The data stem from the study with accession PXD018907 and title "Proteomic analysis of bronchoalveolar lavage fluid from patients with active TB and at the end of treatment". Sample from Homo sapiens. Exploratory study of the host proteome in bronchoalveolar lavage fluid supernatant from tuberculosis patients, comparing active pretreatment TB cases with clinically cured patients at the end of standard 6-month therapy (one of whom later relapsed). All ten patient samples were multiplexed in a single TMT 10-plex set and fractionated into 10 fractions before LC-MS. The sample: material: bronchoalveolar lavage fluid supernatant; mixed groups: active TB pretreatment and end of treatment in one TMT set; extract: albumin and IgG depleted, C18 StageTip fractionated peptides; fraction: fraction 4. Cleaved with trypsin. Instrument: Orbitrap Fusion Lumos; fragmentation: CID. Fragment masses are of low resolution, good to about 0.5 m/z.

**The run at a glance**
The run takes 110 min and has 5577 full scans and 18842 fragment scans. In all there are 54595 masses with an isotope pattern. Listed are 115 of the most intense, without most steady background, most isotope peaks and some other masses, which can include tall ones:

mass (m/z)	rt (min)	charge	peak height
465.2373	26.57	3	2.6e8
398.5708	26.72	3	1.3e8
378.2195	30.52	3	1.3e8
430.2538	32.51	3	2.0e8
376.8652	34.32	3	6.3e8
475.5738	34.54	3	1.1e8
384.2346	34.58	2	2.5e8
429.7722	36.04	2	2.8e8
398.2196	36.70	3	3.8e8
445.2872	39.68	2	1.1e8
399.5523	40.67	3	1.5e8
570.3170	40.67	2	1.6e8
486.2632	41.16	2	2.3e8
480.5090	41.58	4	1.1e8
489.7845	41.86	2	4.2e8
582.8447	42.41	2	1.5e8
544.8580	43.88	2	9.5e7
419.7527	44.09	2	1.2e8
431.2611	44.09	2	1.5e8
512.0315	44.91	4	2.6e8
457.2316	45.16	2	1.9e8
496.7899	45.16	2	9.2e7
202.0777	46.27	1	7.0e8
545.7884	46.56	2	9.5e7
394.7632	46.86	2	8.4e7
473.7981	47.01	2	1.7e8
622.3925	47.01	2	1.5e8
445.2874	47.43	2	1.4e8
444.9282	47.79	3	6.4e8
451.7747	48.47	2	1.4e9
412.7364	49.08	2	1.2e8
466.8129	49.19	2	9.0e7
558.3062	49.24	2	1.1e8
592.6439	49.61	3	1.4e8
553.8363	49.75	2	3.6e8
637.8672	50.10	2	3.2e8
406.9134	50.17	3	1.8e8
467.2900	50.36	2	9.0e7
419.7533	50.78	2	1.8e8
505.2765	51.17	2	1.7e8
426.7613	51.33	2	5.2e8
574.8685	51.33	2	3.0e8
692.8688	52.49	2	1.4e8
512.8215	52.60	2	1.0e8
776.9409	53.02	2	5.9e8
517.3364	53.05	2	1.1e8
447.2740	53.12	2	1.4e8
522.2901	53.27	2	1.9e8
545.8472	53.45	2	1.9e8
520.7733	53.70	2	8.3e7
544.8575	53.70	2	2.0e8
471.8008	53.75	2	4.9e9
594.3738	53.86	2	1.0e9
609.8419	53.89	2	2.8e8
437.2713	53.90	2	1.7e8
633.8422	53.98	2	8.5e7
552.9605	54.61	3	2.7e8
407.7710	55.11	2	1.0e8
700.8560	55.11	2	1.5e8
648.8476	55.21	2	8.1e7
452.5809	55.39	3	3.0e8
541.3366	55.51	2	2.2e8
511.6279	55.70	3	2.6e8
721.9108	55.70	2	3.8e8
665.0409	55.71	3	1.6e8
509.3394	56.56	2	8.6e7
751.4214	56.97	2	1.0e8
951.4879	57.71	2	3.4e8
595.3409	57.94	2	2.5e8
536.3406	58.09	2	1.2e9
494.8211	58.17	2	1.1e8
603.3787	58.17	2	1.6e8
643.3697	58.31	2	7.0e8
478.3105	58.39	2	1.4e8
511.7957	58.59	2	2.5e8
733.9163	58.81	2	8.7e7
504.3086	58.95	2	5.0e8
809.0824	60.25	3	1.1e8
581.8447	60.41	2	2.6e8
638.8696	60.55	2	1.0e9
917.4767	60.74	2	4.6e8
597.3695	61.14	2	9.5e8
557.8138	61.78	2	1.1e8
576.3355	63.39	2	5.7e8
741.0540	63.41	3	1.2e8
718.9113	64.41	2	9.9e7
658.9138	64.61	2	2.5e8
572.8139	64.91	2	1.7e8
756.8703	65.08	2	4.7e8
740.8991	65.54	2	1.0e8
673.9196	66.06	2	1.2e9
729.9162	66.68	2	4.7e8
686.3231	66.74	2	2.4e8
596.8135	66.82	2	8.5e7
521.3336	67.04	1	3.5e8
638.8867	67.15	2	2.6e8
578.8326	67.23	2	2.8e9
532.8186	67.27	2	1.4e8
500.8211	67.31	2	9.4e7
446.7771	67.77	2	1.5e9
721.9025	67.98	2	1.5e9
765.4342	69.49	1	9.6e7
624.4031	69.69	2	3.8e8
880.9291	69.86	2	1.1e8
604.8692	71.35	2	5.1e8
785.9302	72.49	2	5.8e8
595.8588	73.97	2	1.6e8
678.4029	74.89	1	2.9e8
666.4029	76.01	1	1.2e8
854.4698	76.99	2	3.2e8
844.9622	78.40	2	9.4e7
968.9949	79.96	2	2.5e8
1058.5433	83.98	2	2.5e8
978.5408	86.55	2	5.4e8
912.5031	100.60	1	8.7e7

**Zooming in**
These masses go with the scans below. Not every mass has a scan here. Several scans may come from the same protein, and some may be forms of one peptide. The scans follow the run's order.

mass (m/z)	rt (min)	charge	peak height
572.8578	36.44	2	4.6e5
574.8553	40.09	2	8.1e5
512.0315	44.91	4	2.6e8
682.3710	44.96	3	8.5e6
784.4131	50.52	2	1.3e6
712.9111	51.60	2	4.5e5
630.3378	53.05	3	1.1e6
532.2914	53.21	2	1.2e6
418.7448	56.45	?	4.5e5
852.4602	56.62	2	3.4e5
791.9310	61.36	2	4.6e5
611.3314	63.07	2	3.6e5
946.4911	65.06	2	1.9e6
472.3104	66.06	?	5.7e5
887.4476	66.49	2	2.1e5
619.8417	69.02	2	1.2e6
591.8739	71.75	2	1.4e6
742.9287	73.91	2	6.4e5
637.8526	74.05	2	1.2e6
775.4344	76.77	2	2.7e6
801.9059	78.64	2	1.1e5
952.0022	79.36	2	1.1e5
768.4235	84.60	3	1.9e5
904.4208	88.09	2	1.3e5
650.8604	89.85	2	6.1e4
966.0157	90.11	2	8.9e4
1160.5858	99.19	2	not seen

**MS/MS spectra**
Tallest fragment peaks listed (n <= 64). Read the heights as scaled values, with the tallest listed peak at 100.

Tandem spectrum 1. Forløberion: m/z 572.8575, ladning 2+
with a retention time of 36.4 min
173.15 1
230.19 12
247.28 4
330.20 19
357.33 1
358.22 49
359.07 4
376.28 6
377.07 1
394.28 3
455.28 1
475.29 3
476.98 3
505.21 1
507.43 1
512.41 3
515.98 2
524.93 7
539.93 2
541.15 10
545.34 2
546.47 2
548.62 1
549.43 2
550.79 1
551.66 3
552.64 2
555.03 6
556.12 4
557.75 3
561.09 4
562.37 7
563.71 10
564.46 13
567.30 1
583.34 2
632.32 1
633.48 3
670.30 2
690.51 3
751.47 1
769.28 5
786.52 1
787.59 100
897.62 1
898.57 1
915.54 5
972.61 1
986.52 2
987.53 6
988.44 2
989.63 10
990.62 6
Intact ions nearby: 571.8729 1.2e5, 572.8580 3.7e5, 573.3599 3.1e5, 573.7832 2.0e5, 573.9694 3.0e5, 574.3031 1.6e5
Suggested sequence: [TMT6plex]-QPGASVK[TMT6plex]
Estimated confidence: 99%
From: Probable non-functional immunoglobulin heavy variable 7-81 (IGHV7-81, A0A0B4J1V7)
Peaks accounted for: 330.20 (a1); 358.22 (b1); 359.07 (b1 13C); 376.28 (y1); 394.28 (y6^2+); 475.29 (y2); 512.41 (b3); 562.37 (y3); 563.71 (p-H2O^2+); 633.48 (y4); 670.30 (b5); 690.51 (y5); 787.59 (y6)

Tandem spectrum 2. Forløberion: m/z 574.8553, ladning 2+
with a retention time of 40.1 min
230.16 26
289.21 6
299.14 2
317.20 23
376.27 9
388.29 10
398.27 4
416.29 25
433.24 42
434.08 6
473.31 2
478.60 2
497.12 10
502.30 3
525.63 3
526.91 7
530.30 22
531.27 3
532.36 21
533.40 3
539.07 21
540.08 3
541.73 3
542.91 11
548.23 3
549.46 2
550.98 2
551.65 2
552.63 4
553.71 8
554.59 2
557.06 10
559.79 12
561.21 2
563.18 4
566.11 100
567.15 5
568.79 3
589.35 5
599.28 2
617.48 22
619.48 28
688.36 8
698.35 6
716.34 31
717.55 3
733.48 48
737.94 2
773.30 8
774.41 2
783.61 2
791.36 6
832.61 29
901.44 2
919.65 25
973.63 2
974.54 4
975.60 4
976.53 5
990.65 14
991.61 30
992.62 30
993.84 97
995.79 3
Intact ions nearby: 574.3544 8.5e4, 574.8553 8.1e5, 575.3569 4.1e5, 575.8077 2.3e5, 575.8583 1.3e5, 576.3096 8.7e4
Suggested sequence: [TMT6plex]-SVNSVGK[TMT6plex]
Estimated confidence: 99%
From: Serotransferrin (TF, P02787)
Peaks accounted for: 289.21 (a1); 317.20 (b1); 376.27 (y1); 388.29 (a2); 398.27 (b2-H2O); 416.29 (b2); 433.24 (y2); 434.08 (y2 13C); 502.30 (a3); 530.30 (b3); 531.27 (b3 13C); 532.36 (y3); 533.40 (y3 13C); 566.11 (p-H2O^2+); 589.35 (a4); 599.28 (b4-H2O); 617.48 (b4); 619.48 (y4); 698.35 (b5-H2O); 716.34 (b5); 733.48 (y5); 773.30 (b6); 774.41 (b6 13C); 832.61 (y6)

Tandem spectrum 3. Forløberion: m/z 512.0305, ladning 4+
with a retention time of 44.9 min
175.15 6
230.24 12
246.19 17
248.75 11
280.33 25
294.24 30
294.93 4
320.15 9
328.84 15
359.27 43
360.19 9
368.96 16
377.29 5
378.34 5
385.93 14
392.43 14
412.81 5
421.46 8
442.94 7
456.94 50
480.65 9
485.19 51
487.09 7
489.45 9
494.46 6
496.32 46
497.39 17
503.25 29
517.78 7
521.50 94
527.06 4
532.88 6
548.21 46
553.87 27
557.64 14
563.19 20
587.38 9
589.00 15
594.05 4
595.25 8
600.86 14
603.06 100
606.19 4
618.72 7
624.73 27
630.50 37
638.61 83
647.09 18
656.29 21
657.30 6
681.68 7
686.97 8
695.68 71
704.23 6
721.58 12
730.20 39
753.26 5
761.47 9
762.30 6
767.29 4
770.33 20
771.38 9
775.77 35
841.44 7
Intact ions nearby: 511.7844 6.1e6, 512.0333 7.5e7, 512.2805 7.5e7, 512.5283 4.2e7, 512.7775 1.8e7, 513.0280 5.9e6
Suggested sequence: [TMT6plex]-K[TMT6plex]PVEEYANC[Carbamidomethyl]HLAR
Estimated confidence: 99%
From: Serotransferrin (TF, P02787)
Peaks accounted for: 175.15 (y1); 246.19 (y2); 248.75 (y4^2+); 294.24 (b1^2+); 328.84 (y5^2+); 359.27 (y3); 360.19 (y3 13C); 385.93 (y6^2+); 392.43 (b3^2+); 421.46 (y7^2+); 456.94 (b4^2+); 496.32 (y4); 497.39 (y4 13C); 521.50 (b5^2+); 587.38 (b1); 603.06 (b6^2+); 638.61 (b7^2+); 656.29 (y5); 657.30 (y5 13C); 695.68 (b8^2+); 730.20 (y12^2+); 770.33 (y6); 771.38 (y6 13C); 775.77 (b9^2+); 841.44 (y7)

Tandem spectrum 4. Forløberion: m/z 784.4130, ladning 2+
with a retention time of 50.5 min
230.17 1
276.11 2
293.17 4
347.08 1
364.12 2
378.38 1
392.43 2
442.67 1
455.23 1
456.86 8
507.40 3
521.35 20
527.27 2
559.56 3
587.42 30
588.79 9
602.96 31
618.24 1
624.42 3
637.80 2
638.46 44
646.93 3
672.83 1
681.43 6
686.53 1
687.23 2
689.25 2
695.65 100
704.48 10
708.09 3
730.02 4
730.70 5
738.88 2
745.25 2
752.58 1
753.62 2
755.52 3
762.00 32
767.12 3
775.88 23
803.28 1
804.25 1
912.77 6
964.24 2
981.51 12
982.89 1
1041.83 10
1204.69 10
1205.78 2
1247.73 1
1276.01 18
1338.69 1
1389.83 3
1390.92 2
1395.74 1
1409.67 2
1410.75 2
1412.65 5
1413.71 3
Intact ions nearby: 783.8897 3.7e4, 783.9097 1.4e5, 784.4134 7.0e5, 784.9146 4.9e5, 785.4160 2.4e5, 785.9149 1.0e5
Compared with scan 3, the neutral mass is about 477.28 Da lighter. Recurring here: scan 3's b1, b4^2+, b5^2+, b6^2+, b7^2+ and b8^2+. Moved by the same mass: that scan's y6 to 293.17 (y2 here).
Suggested sequence: [TMT6plex]-K[TMT6plex]PVEEYANC[Carbamidomethyl]
Estimated confidence: 99%
From: Serotransferrin (TF, P02787)
Peaks accounted for: 293.17 (y2); 456.86 (b4^2+); 521.35 (b5^2+); 559.56 (a1); 587.42 (b1); 602.96 (b6^2+); 638.46 (b7^2+); 695.65 (b8^2+); 755.52 (a3); 912.77 (b4); 981.51 (y8); 1041.83 (b5); 1204.69 (b6); 1205.78 (b6 13C); 1276.01 (b7); 1389.83 (b8); 1390.92 (b8 13C)

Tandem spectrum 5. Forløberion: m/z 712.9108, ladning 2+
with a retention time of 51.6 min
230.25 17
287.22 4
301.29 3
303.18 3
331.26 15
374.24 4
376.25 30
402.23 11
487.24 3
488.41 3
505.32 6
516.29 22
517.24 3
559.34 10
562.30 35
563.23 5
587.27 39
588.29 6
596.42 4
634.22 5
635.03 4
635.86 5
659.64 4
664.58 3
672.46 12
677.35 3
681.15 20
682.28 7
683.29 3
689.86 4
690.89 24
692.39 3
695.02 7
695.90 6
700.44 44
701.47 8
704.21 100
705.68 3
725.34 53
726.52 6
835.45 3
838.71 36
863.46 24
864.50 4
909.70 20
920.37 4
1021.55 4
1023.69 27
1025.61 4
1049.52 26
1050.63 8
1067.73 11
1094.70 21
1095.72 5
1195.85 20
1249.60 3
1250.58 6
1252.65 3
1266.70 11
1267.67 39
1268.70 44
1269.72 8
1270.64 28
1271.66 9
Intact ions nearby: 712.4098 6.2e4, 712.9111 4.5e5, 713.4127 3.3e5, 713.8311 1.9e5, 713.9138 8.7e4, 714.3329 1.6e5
Suggested sequence: [TMT6plex]-TANAIYGEK[TMT6plex]
Estimated confidence: 99%
From: Serpin B10 (SERPINB10, P48595)
Peaks accounted for: 303.18 (a1); 331.26 (b1); 374.24 (a2); 376.25 (y1); 402.23 (b2); 487.24 (y2-H2O); 505.32 (y2); 516.29 (b3); 517.24 (b3 13C); 559.34 (a4); 562.30 (y3); 563.23 (y3 13C); 587.27 (b4); 588.29 (b4 13C); 672.46 (a5); 700.44 (b5); 701.47 (b5 13C); 704.21 (p-H2O^2+); 725.34 (y4); 726.52 (y4 13C); 835.45 (a6); 838.71 (y5); 863.46 (b6); 864.50 (b6 13C); 909.70 (y6); 920.37 (b7); 1021.55 (a8); 1023.69 (y7); 1049.52 (b8); 1050.63 (b8 13C); 1094.70 (y8); 1095.72 (y8 13C)

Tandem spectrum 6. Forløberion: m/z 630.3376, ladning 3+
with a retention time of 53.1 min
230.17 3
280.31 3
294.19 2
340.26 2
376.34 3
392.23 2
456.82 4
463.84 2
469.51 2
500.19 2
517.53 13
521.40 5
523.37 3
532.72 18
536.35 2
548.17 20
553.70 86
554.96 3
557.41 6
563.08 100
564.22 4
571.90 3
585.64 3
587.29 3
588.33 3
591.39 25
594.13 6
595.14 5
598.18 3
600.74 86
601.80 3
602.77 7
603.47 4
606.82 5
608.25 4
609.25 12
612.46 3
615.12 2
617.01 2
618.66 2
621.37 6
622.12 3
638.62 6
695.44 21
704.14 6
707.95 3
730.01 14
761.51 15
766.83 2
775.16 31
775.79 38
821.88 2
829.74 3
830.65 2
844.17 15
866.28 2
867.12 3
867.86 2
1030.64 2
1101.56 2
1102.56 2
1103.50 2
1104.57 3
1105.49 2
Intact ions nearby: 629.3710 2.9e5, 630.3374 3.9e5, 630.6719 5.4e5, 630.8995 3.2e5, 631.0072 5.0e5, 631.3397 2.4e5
Against scan 3, this peptide measures about 156.10 Da lighter. The peaks in common include that scan's b1, b7^2+, b8^2+ and b9^2+. Shifted by that mass: that scan's y4 to 340.26 (y3 here), y5 to 500.19 (y4 here).
Suggested sequence: [TMT6plex]-K[TMT6plex]PVEEYANC[Carbamidomethyl]HLA
Estimated confidence: 99%
From: Serotransferrin (TF, P02787)
Peaks accounted for: 340.26 (y3); 500.19 (y4); 553.70 (y9^2+); 563.08 (b10^3+); 587.29 (b1); 600.74 (b11^3+); 638.62 (b7^2+); 695.44 (b8^2+); 775.79 (b9^2+); 844.17 (b10^2+)

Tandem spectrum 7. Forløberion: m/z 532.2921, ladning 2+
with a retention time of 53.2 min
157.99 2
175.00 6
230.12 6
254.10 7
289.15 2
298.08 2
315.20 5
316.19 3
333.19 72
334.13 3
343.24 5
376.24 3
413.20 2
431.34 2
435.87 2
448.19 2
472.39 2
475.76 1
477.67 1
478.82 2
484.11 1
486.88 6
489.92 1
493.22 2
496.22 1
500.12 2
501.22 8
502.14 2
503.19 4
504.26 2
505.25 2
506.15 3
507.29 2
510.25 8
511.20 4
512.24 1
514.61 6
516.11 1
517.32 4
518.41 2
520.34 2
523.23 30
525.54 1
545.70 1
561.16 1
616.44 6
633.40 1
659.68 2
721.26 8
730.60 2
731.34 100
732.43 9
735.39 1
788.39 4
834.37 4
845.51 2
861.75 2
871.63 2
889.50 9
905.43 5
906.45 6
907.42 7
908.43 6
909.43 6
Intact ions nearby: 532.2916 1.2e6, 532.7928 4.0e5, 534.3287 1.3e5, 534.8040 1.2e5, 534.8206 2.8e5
Suggested sequence: [TMT6plex]-LC[Carbamidomethyl]LDGTR
Estimated confidence: 99%
From: Serotransferrin (TF, P02787)
Peaks accounted for: 175.00 (y1); 333.19 (y3); 343.24 (b1); 448.19 (y4); 503.19 (b2); 523.23 (p-H2O^2+); 616.44 (b3); 721.26 (y6); 731.34 (b4); 732.43 (b4 13C); 788.39 (b5); 889.50 (b6)

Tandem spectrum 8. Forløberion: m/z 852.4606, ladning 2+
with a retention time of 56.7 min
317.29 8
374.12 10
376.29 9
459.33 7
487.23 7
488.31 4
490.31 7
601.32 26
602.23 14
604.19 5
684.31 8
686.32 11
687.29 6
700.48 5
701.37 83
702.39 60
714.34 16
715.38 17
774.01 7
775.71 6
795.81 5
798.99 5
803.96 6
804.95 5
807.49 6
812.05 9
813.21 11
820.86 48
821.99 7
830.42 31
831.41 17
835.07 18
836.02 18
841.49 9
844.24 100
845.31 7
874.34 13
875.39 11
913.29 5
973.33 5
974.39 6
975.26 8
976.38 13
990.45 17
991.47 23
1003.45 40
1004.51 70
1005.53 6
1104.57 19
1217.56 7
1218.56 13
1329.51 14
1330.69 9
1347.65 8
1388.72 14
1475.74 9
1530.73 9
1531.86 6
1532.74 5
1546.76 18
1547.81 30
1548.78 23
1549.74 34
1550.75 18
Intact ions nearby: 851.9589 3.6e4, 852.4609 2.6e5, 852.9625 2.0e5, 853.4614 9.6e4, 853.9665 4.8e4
Suggested sequence: [TMT6plex]-SGLNLC[Carbamidomethyl]EPNNK[TMT6plex]
Estimated confidence: 99%
From: Serotransferrin (TF, P02787)
Peaks accounted for: 317.29 (b1); 374.12 (b2); 376.29 (y1); 459.33 (a3); 487.23 (b3); 490.31 (y2); 601.32 (b4); 604.19 (y3); 684.31 (y4-NH3); 701.37 (y4); 714.34 (b5); 830.42 (y5); 831.41 (y5 13C); 844.24 (p-NH3^2+); 874.34 (b6); 973.33 (y6-NH3); 990.45 (y6); 1003.45 (b7); 1217.56 (y8); 1330.69 (y9)

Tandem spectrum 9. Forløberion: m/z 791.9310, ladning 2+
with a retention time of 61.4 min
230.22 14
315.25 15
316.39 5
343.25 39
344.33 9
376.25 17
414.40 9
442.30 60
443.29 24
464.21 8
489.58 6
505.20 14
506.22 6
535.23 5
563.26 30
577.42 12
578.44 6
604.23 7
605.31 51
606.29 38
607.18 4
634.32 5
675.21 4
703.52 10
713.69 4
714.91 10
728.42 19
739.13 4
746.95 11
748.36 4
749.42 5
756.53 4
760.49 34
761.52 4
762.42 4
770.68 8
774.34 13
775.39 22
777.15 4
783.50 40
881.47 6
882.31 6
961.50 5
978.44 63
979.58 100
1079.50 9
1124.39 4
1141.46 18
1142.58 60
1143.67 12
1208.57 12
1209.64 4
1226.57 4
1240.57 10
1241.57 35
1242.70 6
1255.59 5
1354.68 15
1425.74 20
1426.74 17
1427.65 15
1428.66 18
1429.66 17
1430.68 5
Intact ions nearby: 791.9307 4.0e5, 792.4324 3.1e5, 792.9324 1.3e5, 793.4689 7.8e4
Suggested sequence: [TMT6plex]-LVYPSC[Carbamidomethyl]EEK[TMT6plex]
Estimated confidence: 99%
From: Complement factor H-related protein 2 (CFHR2, P36980)
Peaks accounted for: 315.25 (a1); 343.25 (b1); 376.25 (y1); 414.40 (a2); 442.30 (b2); 443.29 (b2 13C); 505.20 (y2); 506.22 (y2 13C); 577.42 (a3); 605.31 (b3); 634.32 (y3); 881.47 (y5); 961.50 (y6-NH3); 978.44 (y6); 1124.39 (y7-NH3); 1141.46 (y7); 1240.57 (y8)

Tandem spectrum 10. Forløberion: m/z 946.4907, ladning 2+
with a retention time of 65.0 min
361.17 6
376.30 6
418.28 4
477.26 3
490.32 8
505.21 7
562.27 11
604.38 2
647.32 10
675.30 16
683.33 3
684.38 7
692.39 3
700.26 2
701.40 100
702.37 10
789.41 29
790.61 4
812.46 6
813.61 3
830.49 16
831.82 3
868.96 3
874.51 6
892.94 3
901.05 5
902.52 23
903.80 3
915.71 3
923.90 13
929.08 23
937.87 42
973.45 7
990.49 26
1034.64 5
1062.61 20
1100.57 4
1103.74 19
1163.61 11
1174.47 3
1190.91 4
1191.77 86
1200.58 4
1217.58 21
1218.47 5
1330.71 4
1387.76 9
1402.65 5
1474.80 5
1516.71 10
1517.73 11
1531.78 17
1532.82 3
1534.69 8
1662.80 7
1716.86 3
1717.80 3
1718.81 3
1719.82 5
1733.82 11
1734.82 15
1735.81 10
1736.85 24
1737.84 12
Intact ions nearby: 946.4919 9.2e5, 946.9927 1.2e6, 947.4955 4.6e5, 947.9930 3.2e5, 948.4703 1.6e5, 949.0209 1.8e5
Relative to scan 8, the neutral mass is about 188.06 Da heavier. Recurring here: that scan's y1, y2, y3, y4, y5, y6, y8 and y9. Moved by the same mass: that scan's b1 to 505.21 (b3 here), b2 to 562.27 (b4 here), b3 to 675.30 (b5 here), b4 to 789.41 (b6 here), b5 to 902.52 (b7 here).
Suggested sequence: [TMT6plex]-MGSGLNLC[Carbamidomethyl]EPNNK[TMT6plex]
Estimated confidence: 99%
From: Serotransferrin (TF, P02787)
Peaks accounted for: 361.17 (b1); 376.30 (y1); 418.28 (b2); 477.26 (a3); 490.32 (y2); 505.21 (b3); 562.27 (b4); 604.38 (y3); 647.32 (a5); 675.30 (b5); 683.33 (y4-H2O); 684.38 (y4-NH3); 701.40 (y4); 702.37 (y4 13C); 789.41 (b6); 812.46 (y5-H2O); 813.61 (y5-H2O 13C); 830.49 (y5); 874.51 (a7); 902.52 (b7); 937.87 (p-H2O^2+); 973.45 (y6-NH3); 990.49 (y6); 1062.61 (b8); 1103.74 (y7); 1163.61 (a9); 1174.47 (b9-NH3); 1191.77 (b9); 1200.58 (y8-NH3); 1217.58 (y8); 1218.47 (y8 13C); 1330.71 (y9); 1387.76 (y10); 1402.65 (b11); 1474.80 (y11); 1516.71 (b12); 1531.78 (y12); 1532.82 (y12 13C)

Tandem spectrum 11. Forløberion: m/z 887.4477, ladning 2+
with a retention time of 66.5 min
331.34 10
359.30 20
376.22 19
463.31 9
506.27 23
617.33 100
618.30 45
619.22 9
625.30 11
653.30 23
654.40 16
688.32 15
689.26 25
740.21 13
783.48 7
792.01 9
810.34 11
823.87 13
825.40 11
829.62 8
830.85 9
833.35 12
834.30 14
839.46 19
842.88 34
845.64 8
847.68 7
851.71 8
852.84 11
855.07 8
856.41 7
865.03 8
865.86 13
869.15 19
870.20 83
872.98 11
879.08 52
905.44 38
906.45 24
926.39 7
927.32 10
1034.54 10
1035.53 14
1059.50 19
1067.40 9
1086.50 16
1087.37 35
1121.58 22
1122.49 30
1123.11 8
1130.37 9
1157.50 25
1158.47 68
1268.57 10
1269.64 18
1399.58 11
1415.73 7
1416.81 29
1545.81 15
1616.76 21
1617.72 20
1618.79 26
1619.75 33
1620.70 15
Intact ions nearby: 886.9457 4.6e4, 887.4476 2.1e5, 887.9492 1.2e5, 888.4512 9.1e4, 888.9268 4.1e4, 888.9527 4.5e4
Suggested sequence: [TMT6plex]-EFFSEGC[Carbamidomethyl]APGSK[TMT6plex]
Estimated confidence: 99%
From: Serotransferrin (TF, P02787)
Peaks accounted for: 359.30 (b1 or y1-NH3); 376.22 (y1); 463.31 (y2); 506.27 (b2); 617.33 (y4); 618.30 (y4 13C); 625.30 (a3); 653.30 (b3); 688.32 (y5); 740.21 (b4); 905.44 (y7); 906.45 (y7 13C); 926.39 (b6); 1034.54 (y8); 1086.50 (b7); 1121.58 (y9); 1157.50 (b8); 1268.57 (y10); 1415.73 (y11)

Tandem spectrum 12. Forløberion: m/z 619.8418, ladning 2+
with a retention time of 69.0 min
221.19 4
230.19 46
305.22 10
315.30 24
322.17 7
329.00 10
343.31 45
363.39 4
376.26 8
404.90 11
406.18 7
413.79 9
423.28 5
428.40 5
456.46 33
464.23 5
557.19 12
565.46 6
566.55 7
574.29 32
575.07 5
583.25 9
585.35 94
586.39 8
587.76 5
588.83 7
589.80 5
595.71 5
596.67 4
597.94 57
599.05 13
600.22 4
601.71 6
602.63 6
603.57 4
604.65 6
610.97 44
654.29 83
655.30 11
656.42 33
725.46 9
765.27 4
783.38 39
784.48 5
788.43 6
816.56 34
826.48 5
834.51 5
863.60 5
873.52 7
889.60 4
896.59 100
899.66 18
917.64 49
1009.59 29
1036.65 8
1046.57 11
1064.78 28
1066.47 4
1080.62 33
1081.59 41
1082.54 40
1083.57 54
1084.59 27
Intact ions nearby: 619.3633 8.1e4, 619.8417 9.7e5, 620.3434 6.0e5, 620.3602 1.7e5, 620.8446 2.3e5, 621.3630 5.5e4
Suggested sequence: [TMT6plex]-LLEAC[Carbamidomethyl]TFR
Estimated confidence: 99%
From: Serotransferrin (TF, P02787)
Peaks accounted for: 305.22 (y2-NH3); 315.30 (a1); 322.17 (y2); 343.31 (b1); 423.28 (y3); 428.40 (a2); 456.46 (b2); 565.46 (y4-H2O); 583.25 (y4); 585.35 (b3); 586.39 (b3 13C); 610.97 (p-H2O^2+); 654.29 (y5); 655.30 (y5 13C); 656.42 (b4); 765.27 (y6-H2O); 783.38 (y6); 784.48 (y6 13C); 816.56 (b5); 889.60 (a6); 896.59 (y7); 899.66 (b6-H2O); 917.64 (b6); 1036.65 (a7); 1046.57 (b7-H2O); 1064.78 (b7)

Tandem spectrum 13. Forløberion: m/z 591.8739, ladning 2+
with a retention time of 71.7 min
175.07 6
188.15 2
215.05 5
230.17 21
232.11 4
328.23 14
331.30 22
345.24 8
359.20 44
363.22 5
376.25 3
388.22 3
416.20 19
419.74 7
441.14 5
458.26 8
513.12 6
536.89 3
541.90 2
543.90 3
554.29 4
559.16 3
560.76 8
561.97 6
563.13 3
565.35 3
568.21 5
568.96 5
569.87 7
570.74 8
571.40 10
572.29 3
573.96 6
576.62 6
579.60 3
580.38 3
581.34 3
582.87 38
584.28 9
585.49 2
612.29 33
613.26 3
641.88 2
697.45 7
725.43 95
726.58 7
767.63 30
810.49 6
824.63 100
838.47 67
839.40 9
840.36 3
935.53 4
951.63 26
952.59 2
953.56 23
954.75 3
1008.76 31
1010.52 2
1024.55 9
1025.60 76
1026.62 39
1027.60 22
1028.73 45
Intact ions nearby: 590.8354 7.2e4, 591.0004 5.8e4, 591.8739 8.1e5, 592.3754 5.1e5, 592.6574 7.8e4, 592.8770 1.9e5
Suggested sequence: [TMT6plex]-EGPVLILGR
Estimated confidence: 99%
From: Peptidyl-glycine alpha-amidating monooxygenase (PAM, P19021)
Peaks accounted for: 175.07 (y1); 215.05 (y2-NH3); 232.11 (y2); 328.23 (y3-NH3); 331.30 (a1); 345.24 (y3); 359.20 (b1); 388.22 (a2); 416.20 (b2); 458.26 (y4); 554.29 (y5-NH3); 571.40 (y5); 572.29 (y5 13C); 582.87 (p-H2O^2+); 612.29 (b4); 613.26 (b4 13C); 697.45 (a5); 725.43 (b5); 726.58 (b5 13C); 767.63 (y7); 810.49 (a6); 824.63 (y8); 838.47 (b6); 839.40 (b6 13C); 951.63 (b7); 952.59 (b7 13C); 1008.76 (b8)

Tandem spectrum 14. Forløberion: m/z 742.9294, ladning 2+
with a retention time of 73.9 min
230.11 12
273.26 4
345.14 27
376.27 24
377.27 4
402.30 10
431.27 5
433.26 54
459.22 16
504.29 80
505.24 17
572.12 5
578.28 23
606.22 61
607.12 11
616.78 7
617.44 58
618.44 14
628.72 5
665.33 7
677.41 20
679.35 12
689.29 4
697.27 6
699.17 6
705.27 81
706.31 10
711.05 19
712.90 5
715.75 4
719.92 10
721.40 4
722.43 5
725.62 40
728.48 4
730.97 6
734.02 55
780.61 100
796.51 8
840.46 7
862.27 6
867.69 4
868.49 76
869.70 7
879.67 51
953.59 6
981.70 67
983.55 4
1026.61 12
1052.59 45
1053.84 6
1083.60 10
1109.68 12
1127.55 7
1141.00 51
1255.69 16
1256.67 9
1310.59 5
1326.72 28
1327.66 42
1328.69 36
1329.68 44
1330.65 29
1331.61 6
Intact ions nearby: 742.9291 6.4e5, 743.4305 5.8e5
Suggested sequence: [TMT6plex]-DGGFVYIAGK[TMT6plex]
Estimated confidence: 99%
From: Serotransferrin (TF, P02787)
Peaks accounted for: 345.14 (b1); 376.27 (y1); 377.27 (y1 13C); 402.30 (b2); 431.27 (a3); 433.26 (y2); 459.22 (b3); 504.29 (y3); 505.24 (y3 13C); 578.28 (a4); 606.22 (b4); 607.12 (b4 13C); 617.44 (y4); 618.44 (y4 13C); 677.41 (a5); 705.27 (b5); 706.31 (b5 13C); 734.02 (p-H2O^2+); 780.61 (y5); 840.46 (a6); 868.49 (b6); 879.67 (y6); 953.59 (a7); 981.70 (b7); 1026.61 (y7); 1052.59 (b8); 1083.60 (y8); 1109.68 (b9); 1141.00 (y9)

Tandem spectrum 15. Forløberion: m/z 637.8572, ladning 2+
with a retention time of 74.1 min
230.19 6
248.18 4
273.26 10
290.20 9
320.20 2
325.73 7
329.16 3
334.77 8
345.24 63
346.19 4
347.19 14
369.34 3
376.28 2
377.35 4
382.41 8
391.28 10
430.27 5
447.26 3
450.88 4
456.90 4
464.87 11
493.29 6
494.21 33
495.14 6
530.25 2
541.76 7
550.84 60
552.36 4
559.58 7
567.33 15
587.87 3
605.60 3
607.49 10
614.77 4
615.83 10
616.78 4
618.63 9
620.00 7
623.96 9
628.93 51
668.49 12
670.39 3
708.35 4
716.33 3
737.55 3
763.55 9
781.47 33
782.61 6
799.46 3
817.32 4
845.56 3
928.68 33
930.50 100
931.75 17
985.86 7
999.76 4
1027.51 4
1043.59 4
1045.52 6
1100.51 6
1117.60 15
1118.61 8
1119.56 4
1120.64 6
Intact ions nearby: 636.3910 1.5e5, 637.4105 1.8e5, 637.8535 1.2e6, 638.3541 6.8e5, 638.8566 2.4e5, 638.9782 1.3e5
Suggested sequence: [TMT6plex]-N[Deamidated]GQWTLIGR
Estimated confidence: 45%
Alternatives: [TMT6plex]-NGQ[Deamidated]WTLIGR (prob. 25%)
These differ only in where the modification sits.
From: Peptidyl-glycine alpha-amidating monooxygenase (PAM, P19021), if the peptide is right
Peaks accounted for, taking the likeliest candidate: 345.24 (y3 or b1); 530.25 (b3); 628.93 (p-H2O^2+); 716.33 (b4); 799.46 (b5-H2O); 817.32 (b5); 930.50 (y8); 1043.59 (b7); 1100.51 (b8)

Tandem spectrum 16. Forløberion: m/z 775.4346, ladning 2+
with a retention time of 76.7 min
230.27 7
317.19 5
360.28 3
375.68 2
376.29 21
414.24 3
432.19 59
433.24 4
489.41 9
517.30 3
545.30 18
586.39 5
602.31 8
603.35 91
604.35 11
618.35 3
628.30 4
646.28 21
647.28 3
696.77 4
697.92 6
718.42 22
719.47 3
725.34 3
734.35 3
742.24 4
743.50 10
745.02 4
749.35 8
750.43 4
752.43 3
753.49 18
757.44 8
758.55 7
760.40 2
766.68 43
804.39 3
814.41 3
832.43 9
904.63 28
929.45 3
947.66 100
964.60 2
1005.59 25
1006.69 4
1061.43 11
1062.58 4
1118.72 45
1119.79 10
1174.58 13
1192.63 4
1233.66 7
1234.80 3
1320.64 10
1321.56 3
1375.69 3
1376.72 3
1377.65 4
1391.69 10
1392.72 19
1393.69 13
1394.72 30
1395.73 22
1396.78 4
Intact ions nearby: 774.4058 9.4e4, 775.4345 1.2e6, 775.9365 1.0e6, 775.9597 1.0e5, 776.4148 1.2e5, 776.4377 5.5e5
Suggested sequence: [TMT6plex]-SDLTWDNLK[TMT6plex]
Estimated confidence: 99%
From: Serotransferrin (TF, P02787)
Peaks accounted for: 317.19 (b1); 376.29 (y1); 414.24 (b2-H2O); 432.19 (b2); 433.24 (b2 13C); 489.41 (y2); 517.30 (a3); 545.30 (b3); 586.39 (y3-NH3); 603.35 (y3); 604.35 (y3 13C); 618.35 (a4); 628.30 (b4-H2O); 646.28 (b4); 647.28 (b4 13C); 718.42 (y4); 719.47 (y4 13C); 766.68 (p-H2O^2+); 804.39 (a5); 814.41 (b5-H2O); 832.43 (b5); 904.63 (y5); 929.45 (b6-H2O); 947.66 (b6); 1005.59 (y6); 1006.69 (y6 13C); 1061.43 (b7); 1062.58 (b7 13C); 1118.72 (y7); 1119.79 (y7 13C); 1174.58 (b8); 1233.66 (y8); 1234.80 (y8 13C)

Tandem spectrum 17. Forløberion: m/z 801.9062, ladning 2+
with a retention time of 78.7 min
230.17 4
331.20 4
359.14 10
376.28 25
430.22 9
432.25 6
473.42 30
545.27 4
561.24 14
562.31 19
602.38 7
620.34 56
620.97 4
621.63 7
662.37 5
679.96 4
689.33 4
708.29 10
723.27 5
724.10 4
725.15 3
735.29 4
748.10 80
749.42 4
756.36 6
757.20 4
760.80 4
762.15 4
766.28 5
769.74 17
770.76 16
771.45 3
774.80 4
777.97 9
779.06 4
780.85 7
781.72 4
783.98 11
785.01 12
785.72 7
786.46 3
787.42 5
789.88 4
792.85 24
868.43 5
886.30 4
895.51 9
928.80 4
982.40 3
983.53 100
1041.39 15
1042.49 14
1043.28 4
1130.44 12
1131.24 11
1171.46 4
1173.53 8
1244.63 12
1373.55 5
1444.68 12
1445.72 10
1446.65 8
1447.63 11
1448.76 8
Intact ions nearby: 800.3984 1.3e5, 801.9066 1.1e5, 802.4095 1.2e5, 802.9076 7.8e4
Suggested sequence: [TMT6plex]-EAMFC[Carbamidomethyl]DFPK[TMT6plex]
Estimated confidence: 99%
From: Complement factor H-related protein 2 (CFHR2, P36980)
Peaks accounted for: 331.20 (a1); 359.14 (b1); 376.28 (y1); 430.22 (b2); 473.42 (y2); 561.24 (b3); 602.38 (y3-H2O); 620.34 (y3); 708.29 (b4); 735.29 (y4); 792.85 (p-H2O^2+); 868.43 (b5); 895.51 (y5); 983.53 (b6); 1042.49 (y6); 1130.44 (b7); 1173.53 (y7); 1244.63 (y8)

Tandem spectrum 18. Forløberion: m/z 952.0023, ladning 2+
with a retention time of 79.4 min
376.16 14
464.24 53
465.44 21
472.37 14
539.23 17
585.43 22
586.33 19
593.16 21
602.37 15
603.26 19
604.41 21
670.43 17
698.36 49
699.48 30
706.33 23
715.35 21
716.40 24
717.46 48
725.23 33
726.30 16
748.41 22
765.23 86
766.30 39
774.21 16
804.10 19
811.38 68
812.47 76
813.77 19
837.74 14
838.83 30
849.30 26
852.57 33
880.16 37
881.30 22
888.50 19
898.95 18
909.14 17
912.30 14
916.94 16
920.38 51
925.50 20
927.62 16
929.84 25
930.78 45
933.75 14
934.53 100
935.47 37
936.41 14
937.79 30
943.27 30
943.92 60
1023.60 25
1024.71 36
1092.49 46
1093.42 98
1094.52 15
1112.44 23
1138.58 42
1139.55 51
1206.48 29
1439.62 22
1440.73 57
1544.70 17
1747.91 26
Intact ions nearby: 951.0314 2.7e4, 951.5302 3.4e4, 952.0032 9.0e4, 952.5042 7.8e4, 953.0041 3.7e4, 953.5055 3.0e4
Suggested sequence: [TMT6plex]-IQNLLPDDSVDSTTR
Estimated confidence: 99%
From: Serpin B10 (SERPINB10, P48595)
Peaks accounted for: 464.24 (y4); 585.43 (b3); 603.26 (y11^2+); 670.43 (a4); 698.36 (b4); 765.23 (y7); 766.30 (y7 13C); 811.38 (b5); 880.16 (y8); 881.30 (y8 13C); 943.27 (p-H2O^2+); 943.92 (p-NH3^2+); 1023.60 (b7); 1092.49 (y10); 1138.58 (b8); 1439.62 (b11)

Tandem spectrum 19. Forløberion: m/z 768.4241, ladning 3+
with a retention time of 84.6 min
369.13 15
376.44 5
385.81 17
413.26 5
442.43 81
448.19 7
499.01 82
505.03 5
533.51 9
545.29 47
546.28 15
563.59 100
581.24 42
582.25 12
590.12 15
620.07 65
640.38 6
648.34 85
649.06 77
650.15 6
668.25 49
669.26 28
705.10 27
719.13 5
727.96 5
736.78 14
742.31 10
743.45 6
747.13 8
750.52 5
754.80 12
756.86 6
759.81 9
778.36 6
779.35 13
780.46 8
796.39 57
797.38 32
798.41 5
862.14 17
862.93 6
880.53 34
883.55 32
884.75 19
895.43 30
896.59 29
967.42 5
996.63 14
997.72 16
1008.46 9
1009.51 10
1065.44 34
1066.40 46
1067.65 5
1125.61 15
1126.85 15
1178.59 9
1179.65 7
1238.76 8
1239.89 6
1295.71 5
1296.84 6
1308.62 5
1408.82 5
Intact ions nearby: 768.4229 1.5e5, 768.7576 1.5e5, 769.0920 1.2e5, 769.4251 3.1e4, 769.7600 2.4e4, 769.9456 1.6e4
Suggested sequence: [TMT6plex]-VTDPQLLELGLVQSPDGHR
Estimated confidence: 99%
From: BPI fold-containing family A member 1 (BPIFA1, Q9NP55)
Peaks accounted for: 369.13 (y3); 385.81 (b5^2+); 442.43 (b6^2+); 448.19 (y8^2+); 499.01 (b7^2+); 505.03 (y9^2+); 533.51 (y10^2+); 545.29 (b3); 546.28 (b3 13C); 581.24 (y5); 582.25 (y5 13C); 590.12 (y11^2+); 620.07 (b9^2+); 648.34 (b10^2+); 668.25 (y6); 669.26 (y6 13C); 705.10 (b11^2+); 754.80 (b12^2+); 778.36 (y7-H2O); 779.35 (y7-NH3); 780.46 (y7-NH3 13C); 796.39 (y7); 797.38 (y7 13C); 862.14 (b14^2+); 883.55 (b6); 895.43 (y8); 996.63 (b7 or b17^2+); 1008.46 (y9); 1065.44 (y10 or b18^2+); 1125.61 (b8); 1178.59 (y11); 1179.65 (y11 13C); 1238.76 (b9); 1239.89 (b9 13C); 1295.71 (b10); 1408.82 (b11)

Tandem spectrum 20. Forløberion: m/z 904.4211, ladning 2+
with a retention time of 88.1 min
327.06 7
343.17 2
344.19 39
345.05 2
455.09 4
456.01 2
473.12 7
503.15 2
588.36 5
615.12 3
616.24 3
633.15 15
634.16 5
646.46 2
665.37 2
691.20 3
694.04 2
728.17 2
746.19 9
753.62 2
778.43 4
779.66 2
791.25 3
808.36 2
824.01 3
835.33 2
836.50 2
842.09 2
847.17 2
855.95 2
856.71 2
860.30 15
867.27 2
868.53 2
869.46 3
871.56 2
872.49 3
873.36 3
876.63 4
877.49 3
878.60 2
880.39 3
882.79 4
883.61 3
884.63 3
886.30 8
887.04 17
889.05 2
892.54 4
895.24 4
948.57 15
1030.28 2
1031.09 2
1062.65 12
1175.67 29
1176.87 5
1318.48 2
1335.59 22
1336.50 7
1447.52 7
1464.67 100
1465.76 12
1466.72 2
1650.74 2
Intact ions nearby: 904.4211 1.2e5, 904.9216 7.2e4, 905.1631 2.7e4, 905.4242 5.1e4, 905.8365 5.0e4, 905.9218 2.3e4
Suggested sequence: [TMT6plex]-LC[Carbamidomethyl]MGSGLNLC[Carbamidomethyl]EPNN
Estimated confidence: 99%
From: Serotransferrin (TF, P02787)
Peaks accounted for: 327.06 (y3-NH3); 344.19 (y3); 455.09 (y4-H2O); 473.12 (y4); 503.15 (b2); 615.12 (y5-H2O); 633.15 (y5); 691.20 (b4); 728.17 (y6-H2O); 746.19 (y6); 778.43 (b5); 835.33 (b6); 860.30 (y7); 948.57 (b7); 1030.28 (y9); 1031.09 (y9 13C); 1062.65 (b8); 1175.67 (b9); 1176.87 (b9 13C); 1335.59 (b10); 1336.50 (b10 13C); 1464.67 (b11)

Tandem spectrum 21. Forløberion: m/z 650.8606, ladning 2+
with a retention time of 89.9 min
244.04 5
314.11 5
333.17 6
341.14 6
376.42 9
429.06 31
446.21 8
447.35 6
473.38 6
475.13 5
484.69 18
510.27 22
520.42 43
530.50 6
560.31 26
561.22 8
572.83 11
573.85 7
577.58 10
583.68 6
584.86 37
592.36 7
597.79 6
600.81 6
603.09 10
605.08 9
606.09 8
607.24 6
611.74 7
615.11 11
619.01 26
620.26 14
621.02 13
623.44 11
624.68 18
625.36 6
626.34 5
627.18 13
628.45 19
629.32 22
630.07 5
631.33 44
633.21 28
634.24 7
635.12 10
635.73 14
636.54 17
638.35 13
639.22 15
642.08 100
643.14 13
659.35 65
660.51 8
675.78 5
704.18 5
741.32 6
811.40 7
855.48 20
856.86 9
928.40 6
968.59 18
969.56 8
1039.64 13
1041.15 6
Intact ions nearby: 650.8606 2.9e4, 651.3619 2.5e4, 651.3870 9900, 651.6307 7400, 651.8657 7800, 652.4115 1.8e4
Suggested sequence: [TMT6plex]-C[Carbamidomethyl]GLVPVLAEN
Estimated confidence: 99%
From: Serotransferrin (TF, P02787) (or a close relative)
Peaks accounted for: 244.04 (y2-H2O); 333.17 (y3); 446.21 (y4); 560.31 (b3); 561.22 (b3 13C); 625.36 (y6-NH3); 631.33 (a4); 642.08 (p-H2O^2+); 659.35 (b4); 660.51 (b4 13C); 741.32 (y7); 855.48 (b6); 968.59 (b7); 969.56 (b7 13C); 1039.64 (b8)

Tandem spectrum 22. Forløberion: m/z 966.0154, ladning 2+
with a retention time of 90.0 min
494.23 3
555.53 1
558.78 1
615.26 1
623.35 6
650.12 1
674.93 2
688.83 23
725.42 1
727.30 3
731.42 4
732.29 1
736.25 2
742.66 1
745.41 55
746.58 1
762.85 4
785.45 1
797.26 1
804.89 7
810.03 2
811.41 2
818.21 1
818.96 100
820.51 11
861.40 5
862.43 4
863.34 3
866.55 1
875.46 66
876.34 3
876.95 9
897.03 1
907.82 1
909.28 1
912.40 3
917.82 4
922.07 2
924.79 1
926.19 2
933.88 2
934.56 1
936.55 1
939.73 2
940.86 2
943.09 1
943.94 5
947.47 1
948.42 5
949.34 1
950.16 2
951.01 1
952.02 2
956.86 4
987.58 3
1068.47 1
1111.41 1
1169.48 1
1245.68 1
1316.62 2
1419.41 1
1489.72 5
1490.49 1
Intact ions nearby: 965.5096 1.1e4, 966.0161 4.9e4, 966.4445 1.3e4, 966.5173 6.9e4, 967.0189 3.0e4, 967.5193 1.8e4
Suggested sequence: [TMT6plex]-TK[TMT6plex]PSDEEMLFIY
Estimated confidence: 99%
From: Acyl-CoA-binding protein (DBI, P07108)
Peaks accounted for: 623.35 (b7^2+); 688.83 (b8^2+); 745.41 (b9^2+); 818.96 (b10^2+); 875.46 (b11^2+); 987.58 (b5); 1489.72 (b9)

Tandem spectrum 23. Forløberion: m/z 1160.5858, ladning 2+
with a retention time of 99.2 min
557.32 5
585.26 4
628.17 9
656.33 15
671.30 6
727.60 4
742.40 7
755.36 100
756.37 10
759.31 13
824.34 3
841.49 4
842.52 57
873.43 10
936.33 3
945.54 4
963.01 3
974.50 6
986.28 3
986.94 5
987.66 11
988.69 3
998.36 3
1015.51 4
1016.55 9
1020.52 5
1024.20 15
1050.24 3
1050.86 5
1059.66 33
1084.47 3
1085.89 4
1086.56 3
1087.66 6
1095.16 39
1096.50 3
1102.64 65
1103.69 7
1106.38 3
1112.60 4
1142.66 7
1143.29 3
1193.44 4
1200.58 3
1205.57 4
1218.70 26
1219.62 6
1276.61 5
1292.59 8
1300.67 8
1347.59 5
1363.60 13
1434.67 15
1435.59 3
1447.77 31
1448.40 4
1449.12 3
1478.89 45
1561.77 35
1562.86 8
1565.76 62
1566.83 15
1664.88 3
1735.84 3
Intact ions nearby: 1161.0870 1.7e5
Suggested sequence: [TMT6plex]-GGPGSAVSPYPTFNPSSDVAAL
Estimated confidence: 90%
From: Annexin A1 (ANXA1, P04083)
Peaks accounted for: 585.26 (b5); 656.33 (b6); 742.40 (y8-NH3); 755.36 (b7); 756.37 (b7 13C); 759.31 (y8); 842.52 (b8); 873.43 (y9); 1020.52 (y10); 1084.47 (b10-H2O); 1102.64 (b10); 1103.69 (b10 13C); 1200.58 (y12-H2O); 1218.70 (y12); 1219.62 (y12 13C); 1300.67 (b12); 1363.60 (y13-H2O); 1447.77 (b13); 1478.89 (y14); 1561.77 (b14); 1562.86 (b14 13C); 1565.76 (y15); 1566.83 (y15 13C); 1664.88 (y16); 1735.84 (y17)

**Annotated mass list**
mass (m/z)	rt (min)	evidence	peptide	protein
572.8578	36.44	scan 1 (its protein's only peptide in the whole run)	[TMT6plex]-QPGASVK[TMT6plex]	IGHV7-81 (rests on one peptide)
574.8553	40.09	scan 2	[TMT6plex]-SVNSVGK[TMT6plex]	TF
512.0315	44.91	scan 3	[TMT6plex]-K[TMT6plex]PVEEYANC[Carbamidomethyl]HLAR	TF
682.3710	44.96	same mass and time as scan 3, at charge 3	[TMT6plex]-K[TMT6plex]PVEEYANC[Carbamidomethyl]HLAR	TF
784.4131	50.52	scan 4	[TMT6plex]-K[TMT6plex]PVEEYANC[Carbamidomethyl]	TF
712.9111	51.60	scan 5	[TMT6plex]-TANAIYGEK[TMT6plex]	SERPINB10
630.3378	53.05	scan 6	[TMT6plex]-K[TMT6plex]PVEEYANC[Carbamidomethyl]HLA	TF
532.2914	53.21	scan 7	[TMT6plex]-LC[Carbamidomethyl]LDGTR	TF
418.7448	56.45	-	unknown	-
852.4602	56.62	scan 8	[TMT6plex]-SGLNLC[Carbamidomethyl]EPNNK[TMT6plex]	TF
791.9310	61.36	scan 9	[TMT6plex]-LVYPSC[Carbamidomethyl]EEK[TMT6plex]	CFHR2
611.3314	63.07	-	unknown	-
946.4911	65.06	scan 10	[TMT6plex]-MGSGLNLC[Carbamidomethyl]EPNNK[TMT6plex]	TF
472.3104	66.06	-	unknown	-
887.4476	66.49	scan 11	[TMT6plex]-EFFSEGC[Carbamidomethyl]APGSK[TMT6plex]	TF
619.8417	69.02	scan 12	[TMT6plex]-LLEAC[Carbamidomethyl]TFR	TF
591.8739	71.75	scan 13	[TMT6plex]-EGPVLILGR	PAM
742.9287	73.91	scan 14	[TMT6plex]-DGGFVYIAGK[TMT6plex]	TF
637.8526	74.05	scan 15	[TMT6plex]-N[Deamidated]GQWTLIGR (only a guess)	PAM, if the peptide is right
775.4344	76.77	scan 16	[TMT6plex]-SDLTWDNLK[TMT6plex]	TF
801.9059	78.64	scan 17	[TMT6plex]-EAMFC[Carbamidomethyl]DFPK[TMT6plex]	CFHR2
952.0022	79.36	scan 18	[TMT6plex]-IQNLLPDDSVDSTTR	SERPINB10
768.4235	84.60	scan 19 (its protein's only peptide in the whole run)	[TMT6plex]-VTDPQLLELGLVQSPDGHR	BPIFA1 (rests on one peptide)
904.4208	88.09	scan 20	[TMT6plex]-LC[Carbamidomethyl]MGSGLNLC[Carbamidomethyl]EPNN	TF
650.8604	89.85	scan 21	[TMT6plex]-C[Carbamidomethyl]GLVPVLAEN	TF (or a close relative)
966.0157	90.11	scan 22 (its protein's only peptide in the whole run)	[TMT6plex]-TK[TMT6plex]PSDEEMLFIY	DBI (rests on one peptide)
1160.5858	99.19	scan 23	[TMT6plex]-GGPGSAVSPYPTFNPSSDVAAL	ANXA1

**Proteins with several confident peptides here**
- Scans 2, 3, 4, 6, 7, 8, 10, 11, 12, 14, 16, 20 and 21: 13 peptides of Serotransferrin (TF, P02787). These scans cover residues 378-384, 411-430, 456-464, 497-508, 516-530, 581-600 and 689-696 of its 698 residues. 1 of the peptides could also come from a close relative.
- Scans 5 and 18: 2 peptides of Serpin B10 (SERPINB10, P48595). These scans cover residues 110-118 and 166-180 of its 397 residues.
- Scans 9 and 17: 2 peptides of Complement factor H-related protein 2 (CFHR2, P36980). These scans cover residues 19-27 and 262-270 of its 270 residues.